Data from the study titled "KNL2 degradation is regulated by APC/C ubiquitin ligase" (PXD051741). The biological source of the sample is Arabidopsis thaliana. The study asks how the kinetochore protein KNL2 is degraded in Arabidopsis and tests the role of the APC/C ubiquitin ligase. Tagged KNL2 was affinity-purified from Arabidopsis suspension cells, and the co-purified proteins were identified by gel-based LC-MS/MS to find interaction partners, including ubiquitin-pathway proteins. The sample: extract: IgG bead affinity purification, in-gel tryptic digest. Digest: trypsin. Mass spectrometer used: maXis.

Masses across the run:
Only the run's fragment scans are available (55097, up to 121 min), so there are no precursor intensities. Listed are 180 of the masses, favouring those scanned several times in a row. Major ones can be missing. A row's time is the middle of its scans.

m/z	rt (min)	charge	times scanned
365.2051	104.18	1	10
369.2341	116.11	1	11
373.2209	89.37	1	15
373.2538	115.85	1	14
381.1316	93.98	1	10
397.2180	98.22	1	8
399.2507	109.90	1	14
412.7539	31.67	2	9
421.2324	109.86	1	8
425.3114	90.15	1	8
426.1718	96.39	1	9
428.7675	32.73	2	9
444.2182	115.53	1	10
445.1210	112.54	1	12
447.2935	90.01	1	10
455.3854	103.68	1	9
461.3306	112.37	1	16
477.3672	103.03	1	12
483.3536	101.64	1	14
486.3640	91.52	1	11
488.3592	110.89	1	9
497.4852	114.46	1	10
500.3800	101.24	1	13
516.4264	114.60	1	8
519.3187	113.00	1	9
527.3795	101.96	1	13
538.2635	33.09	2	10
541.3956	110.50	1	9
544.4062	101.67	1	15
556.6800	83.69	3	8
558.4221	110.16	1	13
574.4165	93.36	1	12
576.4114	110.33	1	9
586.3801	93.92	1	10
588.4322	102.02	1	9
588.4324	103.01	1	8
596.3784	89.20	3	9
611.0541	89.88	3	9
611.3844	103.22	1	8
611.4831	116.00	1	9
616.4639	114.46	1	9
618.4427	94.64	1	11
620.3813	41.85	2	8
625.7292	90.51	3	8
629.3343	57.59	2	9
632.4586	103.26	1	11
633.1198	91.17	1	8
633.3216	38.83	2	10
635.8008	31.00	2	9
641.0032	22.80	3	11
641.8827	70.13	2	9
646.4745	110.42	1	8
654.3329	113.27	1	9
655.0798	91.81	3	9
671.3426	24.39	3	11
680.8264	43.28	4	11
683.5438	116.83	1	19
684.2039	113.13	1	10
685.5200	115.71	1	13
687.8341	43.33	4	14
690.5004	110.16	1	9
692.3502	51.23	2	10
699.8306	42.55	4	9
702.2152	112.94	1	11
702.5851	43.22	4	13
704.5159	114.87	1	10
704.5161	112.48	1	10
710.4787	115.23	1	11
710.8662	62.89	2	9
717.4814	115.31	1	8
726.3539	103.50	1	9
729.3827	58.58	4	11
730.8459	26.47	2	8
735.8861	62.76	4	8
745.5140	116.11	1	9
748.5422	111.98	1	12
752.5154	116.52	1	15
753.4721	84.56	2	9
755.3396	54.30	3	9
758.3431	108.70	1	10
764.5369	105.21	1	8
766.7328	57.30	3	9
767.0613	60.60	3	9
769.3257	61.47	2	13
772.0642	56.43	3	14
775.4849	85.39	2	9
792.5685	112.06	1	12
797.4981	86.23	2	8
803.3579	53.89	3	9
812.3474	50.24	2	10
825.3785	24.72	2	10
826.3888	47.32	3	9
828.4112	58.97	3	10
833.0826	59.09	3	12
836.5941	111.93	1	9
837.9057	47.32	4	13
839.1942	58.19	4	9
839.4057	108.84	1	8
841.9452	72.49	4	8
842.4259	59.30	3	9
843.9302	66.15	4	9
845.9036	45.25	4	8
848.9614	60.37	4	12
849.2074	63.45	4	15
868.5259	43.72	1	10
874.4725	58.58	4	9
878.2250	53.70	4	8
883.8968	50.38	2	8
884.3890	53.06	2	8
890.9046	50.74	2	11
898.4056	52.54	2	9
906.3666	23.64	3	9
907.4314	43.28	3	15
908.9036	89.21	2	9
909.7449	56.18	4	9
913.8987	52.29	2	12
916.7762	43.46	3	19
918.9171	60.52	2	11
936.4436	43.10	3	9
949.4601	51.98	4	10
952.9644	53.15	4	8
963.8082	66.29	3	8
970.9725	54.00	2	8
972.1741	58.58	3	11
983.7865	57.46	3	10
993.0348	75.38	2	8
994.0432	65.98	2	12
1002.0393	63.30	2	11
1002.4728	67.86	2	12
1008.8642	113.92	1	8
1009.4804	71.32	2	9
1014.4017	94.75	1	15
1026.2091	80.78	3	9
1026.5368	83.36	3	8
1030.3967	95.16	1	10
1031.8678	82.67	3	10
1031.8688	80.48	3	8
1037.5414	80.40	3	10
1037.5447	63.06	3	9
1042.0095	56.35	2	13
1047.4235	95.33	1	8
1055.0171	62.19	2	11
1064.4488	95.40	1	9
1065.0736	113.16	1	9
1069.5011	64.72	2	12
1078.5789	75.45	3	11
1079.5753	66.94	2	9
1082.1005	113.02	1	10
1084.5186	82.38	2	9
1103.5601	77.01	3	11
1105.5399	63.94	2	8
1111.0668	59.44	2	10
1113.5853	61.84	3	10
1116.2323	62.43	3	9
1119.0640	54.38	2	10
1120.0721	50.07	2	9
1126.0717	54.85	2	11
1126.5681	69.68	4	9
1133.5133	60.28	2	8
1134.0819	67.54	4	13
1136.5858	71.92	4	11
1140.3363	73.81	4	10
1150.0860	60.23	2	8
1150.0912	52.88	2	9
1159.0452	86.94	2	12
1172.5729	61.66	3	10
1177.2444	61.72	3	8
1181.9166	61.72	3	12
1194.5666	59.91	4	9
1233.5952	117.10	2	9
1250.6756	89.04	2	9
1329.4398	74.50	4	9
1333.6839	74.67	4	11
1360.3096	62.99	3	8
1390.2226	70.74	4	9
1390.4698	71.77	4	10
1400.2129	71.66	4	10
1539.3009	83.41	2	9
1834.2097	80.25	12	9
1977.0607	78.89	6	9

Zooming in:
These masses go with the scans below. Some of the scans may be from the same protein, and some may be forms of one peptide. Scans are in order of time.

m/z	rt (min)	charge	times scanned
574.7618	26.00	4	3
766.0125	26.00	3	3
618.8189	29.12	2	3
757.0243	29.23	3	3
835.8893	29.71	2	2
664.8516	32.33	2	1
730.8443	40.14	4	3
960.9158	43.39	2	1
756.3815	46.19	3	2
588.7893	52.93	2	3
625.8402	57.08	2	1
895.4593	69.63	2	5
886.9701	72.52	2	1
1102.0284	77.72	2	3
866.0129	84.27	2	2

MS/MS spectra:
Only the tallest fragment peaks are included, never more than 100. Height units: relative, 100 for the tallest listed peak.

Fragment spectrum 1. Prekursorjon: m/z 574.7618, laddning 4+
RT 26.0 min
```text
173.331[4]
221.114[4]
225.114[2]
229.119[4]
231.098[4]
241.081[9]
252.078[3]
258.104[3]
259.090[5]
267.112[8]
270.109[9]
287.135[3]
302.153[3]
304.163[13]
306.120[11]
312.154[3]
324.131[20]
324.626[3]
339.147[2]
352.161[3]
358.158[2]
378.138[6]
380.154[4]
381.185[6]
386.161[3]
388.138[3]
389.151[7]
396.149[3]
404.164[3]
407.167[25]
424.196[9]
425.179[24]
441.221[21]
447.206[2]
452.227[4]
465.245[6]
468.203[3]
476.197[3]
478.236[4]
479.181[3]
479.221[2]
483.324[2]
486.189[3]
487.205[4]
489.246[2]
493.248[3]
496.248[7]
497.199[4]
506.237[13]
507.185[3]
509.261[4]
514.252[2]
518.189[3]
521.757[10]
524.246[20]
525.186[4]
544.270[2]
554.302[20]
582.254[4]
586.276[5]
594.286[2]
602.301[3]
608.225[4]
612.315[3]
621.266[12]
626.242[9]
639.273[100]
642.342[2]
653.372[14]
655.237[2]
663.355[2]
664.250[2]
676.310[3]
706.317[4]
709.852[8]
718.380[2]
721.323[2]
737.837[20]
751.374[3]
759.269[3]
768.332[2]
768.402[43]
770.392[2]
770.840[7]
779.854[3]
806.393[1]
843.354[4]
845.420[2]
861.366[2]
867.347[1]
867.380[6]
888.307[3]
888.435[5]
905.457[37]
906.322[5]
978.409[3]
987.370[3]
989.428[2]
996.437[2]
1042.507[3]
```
Call: HGETVDVEEEEHHDVLHER
Conf.: high, 99%
From: At2g44720/F16B22.21 (At2g44710, Q8RWQ1)
Assigned peaks:
| m/z | ion |
|---|---|
| 221.114 | y3(2+) |
| 229.119 | internal VE |
| 231.098 | internal ET |
| 241.081 | internal EE-H2O |
| 259.090 | internal EE |
| 287.135 | y2-NH3 |
| 304.163 | y2 |
| 306.120 | b3-H2O |
| 324.131 | b3 |
| 352.161 | internal HDV |
| 358.158 | internal VEE |
| 378.138 | internal EEH-H2O |
| 388.138 | internal EEE |
| 396.149 | internal EEH |
| 407.167 | b4-H2O |
| 424.196 | y3-NH3 |
| 425.179 | b4 |
| 441.221 | y3 |
| 465.245 | internal HDVL |
| 487.205 | internal VEEE |
| 496.248 | a5 |
| 506.237 | b5-H2O |
| 521.757 | y8(2+) |
| 524.246 | b5 |
| 554.302 | y4 |
| 586.276 | y9(2+) |
| 621.266 | b6-H2O |
| 639.273 | b6 |
| 653.372 | y5 |
| 706.317 | y11-H2O(2+) |
| 751.374 | y6-NH3 |
| 768.402 | y6 |
| 770.840 | y12-H2O(2+) |
| 779.854 | y12(2+) |
| 867.380 | b8 |
| 888.435 | y7-NH3 |
| 905.457 | y7 |
| 978.409 | b9-H2O |
| 996.437 | b9 |
| 1042.507 | y8 |

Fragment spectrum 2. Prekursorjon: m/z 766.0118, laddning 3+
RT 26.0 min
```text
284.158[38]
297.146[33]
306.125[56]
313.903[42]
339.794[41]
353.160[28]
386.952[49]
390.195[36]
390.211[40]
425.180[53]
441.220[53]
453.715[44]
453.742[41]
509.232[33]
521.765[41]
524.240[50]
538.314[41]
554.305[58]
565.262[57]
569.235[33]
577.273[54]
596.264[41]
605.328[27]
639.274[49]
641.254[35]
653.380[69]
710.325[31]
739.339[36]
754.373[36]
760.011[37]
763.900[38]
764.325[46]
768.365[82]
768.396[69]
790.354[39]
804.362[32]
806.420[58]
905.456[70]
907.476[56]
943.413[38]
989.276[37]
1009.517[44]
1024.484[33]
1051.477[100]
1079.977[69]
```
The same neutral mass as scan 1, at another charge and at about the same time. The peaks in common include scan 1's b5, b6, y3, y4, y5, y6, y7 and y8(2+).
Call: HGETVDVEEEEHHDVLHER
Conf.: high, 99%
From: At2g44720/F16B22.21 (At2g44710, Q8RWQ1)
Assigned peaks:
| m/z | ion |
|---|---|
| 306.125 | b3-H2O |
| 425.180 | b4 |
| 441.220 | y3 |
| 521.765 | y8(2+) |
| 524.240 | b5 |
| 554.305 | y4 |
| 577.273 | y9-H2O(2+) |
| 639.274 | b6 |
| 653.380 | y5 |
| 760.011 | precursor-H2O(3+) |
| 768.396 | y6 |
| 905.456 | y7 |
| 1051.477 | y17(2+) |
| 1079.977 | y18(2+) |

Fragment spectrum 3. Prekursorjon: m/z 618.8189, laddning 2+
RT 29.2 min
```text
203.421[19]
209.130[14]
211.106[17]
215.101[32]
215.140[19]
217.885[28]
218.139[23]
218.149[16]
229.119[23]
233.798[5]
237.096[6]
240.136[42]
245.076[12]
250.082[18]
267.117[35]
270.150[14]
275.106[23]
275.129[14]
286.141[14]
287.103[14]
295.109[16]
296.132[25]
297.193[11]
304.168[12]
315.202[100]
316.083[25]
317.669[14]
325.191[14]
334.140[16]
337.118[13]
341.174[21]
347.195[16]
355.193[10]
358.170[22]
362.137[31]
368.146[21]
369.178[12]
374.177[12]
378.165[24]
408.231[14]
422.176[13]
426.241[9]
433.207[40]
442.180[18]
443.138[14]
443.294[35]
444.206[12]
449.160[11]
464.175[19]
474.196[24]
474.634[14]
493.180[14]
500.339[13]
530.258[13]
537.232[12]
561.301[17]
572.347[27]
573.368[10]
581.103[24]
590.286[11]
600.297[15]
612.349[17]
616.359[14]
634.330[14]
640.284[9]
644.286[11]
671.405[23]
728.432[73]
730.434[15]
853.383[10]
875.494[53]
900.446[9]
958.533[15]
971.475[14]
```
Call: DVM[+15.9949]FGVEKPAK
Conf.: high, 99%
From: At2g44720/F16B22.21 (At2g44710, Q8RWQ1)
Assigned peaks:
| m/z | ion |
|---|---|
| 215.101 | b2 |
| 218.149 | y2 |
| 286.141 | internal GVE |
| 297.193 | y3-H2O |
| 315.202 | y3 |
| 334.140 | a3 |
| 355.193 | internal EKP |
| 362.137 | b3 |
| 433.207 | internal FGVE |
| 443.294 | y4 |
| 561.301 | y10(2+) |
| 572.347 | y5 |
| 671.405 | y6 |
| 728.432 | y7 |
| 875.494 | y8 |
| 958.533 | y9-CH4SO |

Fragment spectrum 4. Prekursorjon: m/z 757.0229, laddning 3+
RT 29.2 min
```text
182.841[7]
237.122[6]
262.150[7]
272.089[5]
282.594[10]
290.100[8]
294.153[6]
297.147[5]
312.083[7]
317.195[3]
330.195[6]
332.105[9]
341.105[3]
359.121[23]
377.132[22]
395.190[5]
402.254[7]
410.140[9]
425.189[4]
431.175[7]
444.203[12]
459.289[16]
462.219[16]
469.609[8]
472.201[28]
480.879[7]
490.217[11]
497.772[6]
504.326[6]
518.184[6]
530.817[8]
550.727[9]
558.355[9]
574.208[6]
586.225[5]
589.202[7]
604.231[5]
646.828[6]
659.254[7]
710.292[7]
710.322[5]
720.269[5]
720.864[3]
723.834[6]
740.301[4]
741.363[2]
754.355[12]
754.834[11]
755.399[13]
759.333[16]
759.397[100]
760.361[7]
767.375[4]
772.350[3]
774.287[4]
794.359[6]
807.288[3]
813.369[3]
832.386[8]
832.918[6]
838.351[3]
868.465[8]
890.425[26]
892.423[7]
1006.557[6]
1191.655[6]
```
Call: SSDSIDDSEAAANPHVDVPSKK
Conf.: fairly high, 90%
From: At2g44720/F16B22.21 (At2g44710, Q8RWQ1)
Assigned peaks:
| m/z | ion |
|---|---|
| 272.089 | b3-H2O |
| 290.100 | b3 |
| 359.121 | b4-H2O |
| 377.132 | b4 |
| 431.175 | internal DSID |
| 459.289 | y4 |
| 462.219 | a5 |
| 472.201 | b5-H2O |
| 490.217 | b5 |
| 558.355 | y5 |
| 720.269 | b7 |
| 740.301 | b15-H2O(2+) |
| 807.288 | b8 |
| 832.918 | y16(2+) |
| 890.425 | y17(2+) |
| 1006.557 | y9 |
| 1191.655 | y11 |

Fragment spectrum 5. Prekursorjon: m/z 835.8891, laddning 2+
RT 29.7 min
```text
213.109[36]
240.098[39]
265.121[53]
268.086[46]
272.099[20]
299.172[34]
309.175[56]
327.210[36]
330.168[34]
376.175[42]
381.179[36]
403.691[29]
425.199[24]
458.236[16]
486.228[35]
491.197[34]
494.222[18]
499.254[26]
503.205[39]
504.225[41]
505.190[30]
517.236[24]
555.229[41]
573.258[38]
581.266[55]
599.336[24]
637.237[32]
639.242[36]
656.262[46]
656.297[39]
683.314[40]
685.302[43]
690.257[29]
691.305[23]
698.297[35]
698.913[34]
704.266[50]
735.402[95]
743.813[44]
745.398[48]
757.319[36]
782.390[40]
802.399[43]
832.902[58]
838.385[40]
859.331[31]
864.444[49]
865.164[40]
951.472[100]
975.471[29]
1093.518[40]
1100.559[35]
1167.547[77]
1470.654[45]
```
Call: LSSSESESESVSSSIR
Conf.: fairly high, 90%
From: EMB2656 (AXX17_At5g34770, A0A178U6Q6)
Assigned peaks:
| m/z | ion |
|---|---|
| 486.228 | b5-H2O |
| 504.225 | b5 |
| 573.258 | b6-H2O |
| 683.314 | y13-H2O(2+) |
| 735.402 | y7 |
| 864.444 | y8 |
| 951.472 | y9 |
| 1167.547 | y11 |
| 1470.654 | y14 |

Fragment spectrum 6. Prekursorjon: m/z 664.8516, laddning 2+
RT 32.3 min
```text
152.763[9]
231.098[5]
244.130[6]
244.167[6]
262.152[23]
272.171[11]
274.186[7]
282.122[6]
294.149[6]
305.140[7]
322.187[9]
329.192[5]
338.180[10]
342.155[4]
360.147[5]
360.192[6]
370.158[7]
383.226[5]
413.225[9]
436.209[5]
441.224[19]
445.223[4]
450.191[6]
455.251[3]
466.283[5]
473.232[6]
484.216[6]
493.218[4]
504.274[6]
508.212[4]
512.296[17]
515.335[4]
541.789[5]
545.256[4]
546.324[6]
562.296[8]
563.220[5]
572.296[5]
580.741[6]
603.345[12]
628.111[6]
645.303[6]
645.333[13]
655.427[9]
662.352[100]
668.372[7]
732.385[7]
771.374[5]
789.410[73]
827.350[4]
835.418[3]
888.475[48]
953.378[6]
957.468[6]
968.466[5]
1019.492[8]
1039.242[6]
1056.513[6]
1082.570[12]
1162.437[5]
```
Call: VFGHVGEVTEVR
Conf.: high, 99%
From: At2g44720/F16B22.21 (At2g44710, Q8RWQ1)
Assigned peaks:
| m/z | ion |
|---|---|
| 274.186 | y2 |
| 342.155 | internal FGH |
| 441.224 | b4 |
| 504.274 | y4 |
| 541.789 | y10(2+) |
| 603.345 | y5 |
| 732.385 | y6 |
| 789.410 | y7 |
| 888.475 | y8 |
| 1082.570 | y10 |

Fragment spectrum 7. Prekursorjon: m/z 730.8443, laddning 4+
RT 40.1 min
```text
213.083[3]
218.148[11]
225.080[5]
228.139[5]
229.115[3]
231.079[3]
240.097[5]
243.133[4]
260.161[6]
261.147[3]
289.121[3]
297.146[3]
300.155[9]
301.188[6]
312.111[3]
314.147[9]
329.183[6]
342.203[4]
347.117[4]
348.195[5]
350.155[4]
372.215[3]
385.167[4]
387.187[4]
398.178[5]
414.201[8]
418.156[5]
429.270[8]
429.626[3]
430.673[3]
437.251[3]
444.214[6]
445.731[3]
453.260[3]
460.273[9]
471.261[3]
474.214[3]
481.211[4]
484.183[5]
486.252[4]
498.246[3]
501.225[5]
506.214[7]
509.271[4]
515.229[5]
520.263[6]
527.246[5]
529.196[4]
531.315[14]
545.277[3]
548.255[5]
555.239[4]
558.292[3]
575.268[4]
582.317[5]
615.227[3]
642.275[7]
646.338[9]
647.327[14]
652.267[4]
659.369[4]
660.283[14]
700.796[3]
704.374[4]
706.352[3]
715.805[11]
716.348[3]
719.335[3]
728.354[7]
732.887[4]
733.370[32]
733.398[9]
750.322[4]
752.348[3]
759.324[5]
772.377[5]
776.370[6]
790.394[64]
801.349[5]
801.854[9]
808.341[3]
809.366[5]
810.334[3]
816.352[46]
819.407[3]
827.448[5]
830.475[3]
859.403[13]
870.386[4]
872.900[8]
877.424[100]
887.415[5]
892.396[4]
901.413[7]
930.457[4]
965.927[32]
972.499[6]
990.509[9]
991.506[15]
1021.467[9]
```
Call: AQNPHVESSHDESVNIGELSGSDALEAK
Conf.: high, 99%
From: At2g44720/F16B22.21 (At2g44710, Q8RWQ1)
Assigned peaks:
| m/z | ion |
|---|---|
| 218.148 | y2 |
| 243.133 | internal EL |
| 300.155 | internal IGE |
| 314.147 | b3 |
| 329.183 | y3-H2O |
| 347.117 | internal SGSD |
| 387.187 | y8-NH3(2+) |
| 414.201 | internal NIGE |
| 460.273 | y4 |
| 520.263 | a5 |
| 531.315 | y5 |
| 548.255 | b5 |
| 646.338 | y6 |
| 647.327 | b6 |
| 700.796 | b13-H2O(2+) |
| 716.348 | y7-NH3 |
| 733.370 | y7 |
| 750.322 | b14-H2O(2+) |
| 759.324 | b14(2+) |
| 772.377 | y8-H2O |
| 776.370 | b7 |
| 790.394 | y8 |
| 816.352 | b15(2+) |
| 859.403 | y9-H2O |
| 872.900 | b16(2+) |
| 877.424 | y9 |
| 892.396 | b17-H2O(2+) |
| 901.413 | b17(2+) |
| 965.927 | b18(2+) |
| 972.499 | y10-H2O |
| 990.509 | y10 |

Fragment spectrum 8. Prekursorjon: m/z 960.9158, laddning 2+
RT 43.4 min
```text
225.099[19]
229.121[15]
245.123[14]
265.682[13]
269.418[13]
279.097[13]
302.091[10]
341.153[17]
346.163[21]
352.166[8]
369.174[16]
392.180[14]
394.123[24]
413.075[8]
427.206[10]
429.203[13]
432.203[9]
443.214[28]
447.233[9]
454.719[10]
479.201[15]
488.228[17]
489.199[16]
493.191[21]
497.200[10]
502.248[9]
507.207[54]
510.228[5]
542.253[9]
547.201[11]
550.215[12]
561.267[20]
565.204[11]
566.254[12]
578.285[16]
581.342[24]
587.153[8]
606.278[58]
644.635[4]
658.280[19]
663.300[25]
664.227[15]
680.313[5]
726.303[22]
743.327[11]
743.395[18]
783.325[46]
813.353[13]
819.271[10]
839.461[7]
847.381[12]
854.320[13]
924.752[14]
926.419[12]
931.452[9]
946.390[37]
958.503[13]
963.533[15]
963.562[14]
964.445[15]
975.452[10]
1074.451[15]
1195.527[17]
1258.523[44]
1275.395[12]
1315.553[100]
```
Call: LDYDVGPSQYGESYGDR
Conf.: high, 99%
From: At2g44720/F16B22.21 (At2g44710, Q8RWQ1)
Assigned peaks:
| m/z | ion |
|---|---|
| 229.121 | b2 |
| 279.097 | internal DY |
| 369.174 | internal DVGP |
| 392.180 | b3 |
| 394.123 | internal DYD |
| 489.199 | b4-H2O |
| 493.191 | internal DYDV |
| 507.207 | b4 |
| 510.228 | y4 |
| 578.285 | a5 |
| 606.278 | b5 |
| 658.280 | y12(2+) |
| 663.300 | b6 |
| 726.303 | y6 |
| 783.325 | y7 |
| 847.381 | b8 |
| 946.390 | y8 |
| 975.452 | b9 |
| 1074.451 | y9 |
| 1195.527 | b11 |
| 1258.523 | y11 |
| 1315.553 | y12 |

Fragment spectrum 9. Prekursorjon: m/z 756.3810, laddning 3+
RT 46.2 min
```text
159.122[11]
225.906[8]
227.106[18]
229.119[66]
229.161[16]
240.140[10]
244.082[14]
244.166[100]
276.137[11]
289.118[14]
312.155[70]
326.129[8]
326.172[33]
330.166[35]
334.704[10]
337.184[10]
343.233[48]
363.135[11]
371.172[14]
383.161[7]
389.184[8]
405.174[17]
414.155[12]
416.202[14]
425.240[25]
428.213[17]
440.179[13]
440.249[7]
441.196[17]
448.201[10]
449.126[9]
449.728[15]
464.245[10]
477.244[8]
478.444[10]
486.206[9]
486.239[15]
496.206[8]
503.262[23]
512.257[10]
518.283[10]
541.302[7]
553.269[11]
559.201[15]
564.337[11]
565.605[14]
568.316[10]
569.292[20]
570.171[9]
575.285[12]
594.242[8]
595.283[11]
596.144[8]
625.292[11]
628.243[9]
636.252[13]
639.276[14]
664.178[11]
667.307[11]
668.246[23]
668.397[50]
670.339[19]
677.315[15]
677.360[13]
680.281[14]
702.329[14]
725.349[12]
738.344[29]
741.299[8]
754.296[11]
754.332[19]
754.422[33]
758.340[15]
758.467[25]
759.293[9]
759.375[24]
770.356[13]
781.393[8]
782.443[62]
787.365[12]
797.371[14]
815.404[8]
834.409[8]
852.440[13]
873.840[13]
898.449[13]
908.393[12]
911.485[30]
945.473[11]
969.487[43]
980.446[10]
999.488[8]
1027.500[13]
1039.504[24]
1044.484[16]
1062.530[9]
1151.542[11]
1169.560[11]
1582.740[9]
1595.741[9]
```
Call: EVTPEVDKTVEEENPLDVPK
Conf.: high, 99%
From: At2g44720/F16B22.21 (At2g44710, Q8RWQ1)
Assigned peaks:
| m/z | ion |
|---|---|
| 229.119 | b2 |
| 244.166 | y2 |
| 312.155 | b3-H2O |
| 326.172 | internal PEV |
| 330.166 | b3 |
| 334.704 | y6(2+) |
| 343.233 | y3 |
| 425.240 | internal PLDV |
| 440.249 | y4-H2O |
| 441.196 | internal PEVD |
| 449.728 | b8(2+) |
| 512.257 | y9-NH3(2+) |
| 569.292 | internal PEVDK |
| 668.397 | y6 |
| 670.339 | internal PEVDKT |
| 770.356 | b7 |
| 782.443 | y7 |
| 898.449 | b8 |
| 911.485 | y8 |
| 969.487 | y17(2+) |
| 999.488 | b9 |
| 1151.542 | y10-H2O |
| 1169.560 | y10 |

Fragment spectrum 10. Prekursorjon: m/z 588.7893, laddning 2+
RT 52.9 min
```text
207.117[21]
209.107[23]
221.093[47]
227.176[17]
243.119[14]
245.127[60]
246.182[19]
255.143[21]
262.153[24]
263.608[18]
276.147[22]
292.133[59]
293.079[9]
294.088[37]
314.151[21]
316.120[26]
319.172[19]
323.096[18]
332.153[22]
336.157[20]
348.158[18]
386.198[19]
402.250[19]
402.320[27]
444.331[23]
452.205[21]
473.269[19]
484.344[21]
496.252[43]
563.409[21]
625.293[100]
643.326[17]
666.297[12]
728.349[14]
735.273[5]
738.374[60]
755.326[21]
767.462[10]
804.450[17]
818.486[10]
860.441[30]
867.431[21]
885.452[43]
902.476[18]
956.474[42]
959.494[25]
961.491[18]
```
Call: GYAFLEFSSR
Conf.: high, 99%
From: At2g44720/F16B22.21 (At2g44710, Q8RWQ1)
Assigned peaks:
| m/z | ion |
|---|---|
| 221.093 | b2 |
| 245.127 | y2-NH3 |
| 262.153 | y2 |
| 292.133 | b3 |
| 332.153 | y3-NH3 |
| 496.252 | y4 |
| 625.293 | y5 |
| 738.374 | y6 |
| 867.431 | y7-H2O |
| 885.452 | y7 |
| 956.474 | y8 |

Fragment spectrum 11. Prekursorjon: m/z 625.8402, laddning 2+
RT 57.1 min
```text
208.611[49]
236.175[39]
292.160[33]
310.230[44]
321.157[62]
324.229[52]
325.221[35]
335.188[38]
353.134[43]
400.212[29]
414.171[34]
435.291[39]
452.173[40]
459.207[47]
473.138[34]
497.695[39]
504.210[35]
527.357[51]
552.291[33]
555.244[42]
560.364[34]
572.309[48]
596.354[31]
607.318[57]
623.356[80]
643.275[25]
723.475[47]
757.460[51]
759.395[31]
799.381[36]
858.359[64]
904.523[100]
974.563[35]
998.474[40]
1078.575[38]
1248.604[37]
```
Call: TASSFVQELLR
Conf.: fairly high, 90%
From: EMB2656 (AXX17_At5g34770, A0A178U6Q6)
Assigned peaks:
| m/z | ion |
|---|---|
| 757.460 | y6 |
| 904.523 | y7 |
| 1078.575 | y9 |

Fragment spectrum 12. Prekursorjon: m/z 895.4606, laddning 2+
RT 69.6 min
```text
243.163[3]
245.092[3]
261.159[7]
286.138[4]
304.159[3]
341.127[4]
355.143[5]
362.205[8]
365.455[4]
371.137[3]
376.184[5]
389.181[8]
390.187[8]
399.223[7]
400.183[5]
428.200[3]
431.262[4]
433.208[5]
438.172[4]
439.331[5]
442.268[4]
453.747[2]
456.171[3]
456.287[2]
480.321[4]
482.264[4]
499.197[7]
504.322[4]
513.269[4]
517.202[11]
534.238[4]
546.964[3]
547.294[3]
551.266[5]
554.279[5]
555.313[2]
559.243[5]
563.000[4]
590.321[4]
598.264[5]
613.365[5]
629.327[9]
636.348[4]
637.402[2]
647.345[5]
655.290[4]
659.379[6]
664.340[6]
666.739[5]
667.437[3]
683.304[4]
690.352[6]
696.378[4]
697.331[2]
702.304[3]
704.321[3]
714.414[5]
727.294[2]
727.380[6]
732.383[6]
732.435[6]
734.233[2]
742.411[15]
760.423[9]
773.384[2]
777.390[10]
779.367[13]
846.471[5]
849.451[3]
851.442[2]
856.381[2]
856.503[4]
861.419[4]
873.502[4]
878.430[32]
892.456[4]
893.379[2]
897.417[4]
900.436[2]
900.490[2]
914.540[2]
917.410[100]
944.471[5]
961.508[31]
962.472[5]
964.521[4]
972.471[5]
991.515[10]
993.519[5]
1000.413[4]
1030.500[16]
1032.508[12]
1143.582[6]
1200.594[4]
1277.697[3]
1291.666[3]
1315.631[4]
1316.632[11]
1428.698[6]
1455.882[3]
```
Call: TIFIDGLLPSWNEER
Conf.: high, 99%
From: At2g44720/F16B22.21 (At2g44710, Q8RWQ1)
Assigned peaks:
| m/z | ion |
|---|---|
| 286.138 | internal IDG |
| 304.159 | y2 |
| 362.205 | b3 |
| 376.184 | internal FID |
| 399.223 | internal IDGL |
| 433.208 | y3 |
| 517.202 | internal SWNE |
| 590.321 | b5 |
| 629.327 | b6-H2O |
| 647.345 | b6 |
| 742.411 | b7-H2O |
| 760.423 | b7 |
| 873.502 | b8 |
| 917.410 | y7 |
| 1030.500 | y8 |
| 1143.582 | y9 |
| 1200.594 | y10 |
| 1315.631 | y11 |
| 1428.698 | y12 |

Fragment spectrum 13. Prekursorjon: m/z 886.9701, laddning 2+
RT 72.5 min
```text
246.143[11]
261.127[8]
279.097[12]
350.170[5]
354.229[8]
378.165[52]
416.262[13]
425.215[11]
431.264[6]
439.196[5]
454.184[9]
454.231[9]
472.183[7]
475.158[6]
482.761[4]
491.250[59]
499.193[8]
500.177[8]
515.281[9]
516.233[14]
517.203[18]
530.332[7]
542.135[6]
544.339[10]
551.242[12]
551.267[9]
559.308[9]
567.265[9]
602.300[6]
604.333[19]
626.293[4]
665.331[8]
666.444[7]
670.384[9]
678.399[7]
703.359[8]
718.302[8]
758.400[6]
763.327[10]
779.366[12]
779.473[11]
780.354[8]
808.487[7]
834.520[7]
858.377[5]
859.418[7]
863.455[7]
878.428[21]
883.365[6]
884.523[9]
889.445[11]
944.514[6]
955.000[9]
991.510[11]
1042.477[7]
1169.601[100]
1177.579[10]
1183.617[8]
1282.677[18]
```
Call: DYVLLPQEVWNQLR
Conf.: fairly high, 90%
From: Ubiquitin carboxyl-terminal hydrolase 5 (UBP5, O22207)
Assigned peaks:
| m/z | ion |
|---|---|
| 279.097 | b2 |
| 350.170 | a3 |
| 378.165 | b3 |
| 416.262 | y3 |
| 454.231 | internal PQEV |
| 491.250 | b4 |
| 604.333 | b5 |
| 1169.601 | y9 |
| 1282.677 | y10 |

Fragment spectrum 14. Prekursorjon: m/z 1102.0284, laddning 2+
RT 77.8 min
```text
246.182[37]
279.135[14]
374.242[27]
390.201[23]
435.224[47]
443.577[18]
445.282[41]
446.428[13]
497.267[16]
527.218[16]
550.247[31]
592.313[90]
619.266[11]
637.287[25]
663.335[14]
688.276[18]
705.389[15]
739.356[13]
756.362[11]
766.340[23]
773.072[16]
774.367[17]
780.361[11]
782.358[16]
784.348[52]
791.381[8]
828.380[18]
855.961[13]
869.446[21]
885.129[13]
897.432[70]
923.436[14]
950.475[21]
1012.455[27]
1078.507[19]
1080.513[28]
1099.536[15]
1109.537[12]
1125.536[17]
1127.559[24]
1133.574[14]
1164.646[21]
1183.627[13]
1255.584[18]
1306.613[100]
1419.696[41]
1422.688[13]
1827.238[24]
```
Call: VSFTDSFLDLEDEIM[+15.9949]AQVK
Conf.: high, 99%
From: At2g44720/F16B22.21 (At2g44710, Q8RWQ1)
Assigned peaks:
| m/z | ion |
|---|---|
| 246.182 | y2 |
| 374.242 | y3 |
| 435.224 | b4 |
| 445.282 | y4 |
| 550.247 | b5 |
| 592.313 | y5 |
| 619.266 | b6-H2O |
| 637.287 | b6 |
| 705.389 | y6 |
| 766.340 | b7-H2O |
| 784.348 | b7 |
| 897.432 | b8 |
| 1012.455 | b9 |
| 1078.507 | y9 |
| 1125.536 | b10 |
| 1306.613 | y11 |
| 1419.696 | y12 |

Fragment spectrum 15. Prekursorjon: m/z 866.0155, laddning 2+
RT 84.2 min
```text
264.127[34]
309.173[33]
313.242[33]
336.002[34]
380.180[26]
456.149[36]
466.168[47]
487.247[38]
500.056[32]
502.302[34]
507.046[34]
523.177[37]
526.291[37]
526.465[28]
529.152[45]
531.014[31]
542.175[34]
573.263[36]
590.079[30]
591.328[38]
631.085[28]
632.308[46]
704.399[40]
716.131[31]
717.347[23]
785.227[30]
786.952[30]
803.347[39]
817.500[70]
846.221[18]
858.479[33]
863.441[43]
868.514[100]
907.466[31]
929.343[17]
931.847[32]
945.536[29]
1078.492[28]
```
Call: QLLFLEVAILPFATR
Conf.: fairly high, 90%
From: Sister-chromatid cohesion protein 3 (SCC3, O82265)
Assigned peaks:
| m/z | ion |
|---|---|
| 502.302 | b4 |
| 591.328 | y5 |
| 704.399 | y6 |
| 817.500 | y7 |

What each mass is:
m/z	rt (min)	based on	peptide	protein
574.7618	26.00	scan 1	HGETVDVEEEEHHDVLHER	At2g44720/F16B22.21 (Q8RWQ1)
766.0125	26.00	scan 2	HGETVDVEEEEHHDVLHER	At2g44720/F16B22.21 (Q8RWQ1)
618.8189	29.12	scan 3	DVM[+15.9949]FGVEKPAK	At2g44720/F16B22.21 (Q8RWQ1)
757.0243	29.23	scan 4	SSDSIDDSEAAANPHVDVPSKK	At2g44720/F16B22.21 (Q8RWQ1)
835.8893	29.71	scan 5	LSSSESESESVSSSIR	EMB2656 (A0A178U6Q6)
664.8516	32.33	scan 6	VFGHVGEVTEVR	At2g44720/F16B22.21 (Q8RWQ1)
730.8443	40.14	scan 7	AQNPHVESSHDESVNIGELSGSDALEAK	At2g44720/F16B22.21 (Q8RWQ1)
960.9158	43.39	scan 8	LDYDVGPSQYGESYGDR	At2g44720/F16B22.21 (Q8RWQ1)
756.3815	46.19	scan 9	EVTPEVDKTVEEENPLDVPK	At2g44720/F16B22.21 (Q8RWQ1)
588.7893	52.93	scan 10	GYAFLEFSSR	At2g44720/F16B22.21 (Q8RWQ1)
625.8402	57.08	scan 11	TASSFVQELLR	EMB2656 (A0A178U6Q6)
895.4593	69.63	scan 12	TIFIDGLLPSWNEER	At2g44720/F16B22.21 (Q8RWQ1)
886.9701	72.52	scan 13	DYVLLPQEVWNQLR	UBP5
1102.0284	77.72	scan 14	VSFTDSFLDLEDEIM[+15.9949]AQVK	At2g44720/F16B22.21 (Q8RWQ1)
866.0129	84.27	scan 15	QLLFLEVAILPFATR	SCC3

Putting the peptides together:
- Scans 1, 2, 3, 4, 6, 7, 8, 9, 10, 12 and 14: 10 peptides of At2g44720/F16B22.21 (At2g44710, Q8RWQ1). These scans cover residues 25-94, 190-208, 233-244, 339-348, 362-406 and 706-722 of its 809 residues.
- Scans 5 and 11: 2 peptides of EMB2656 (AXX17_At5g34770, A0A178U6Q6). These scans cover residues 49-64 and 459-469 of its 1054 residues.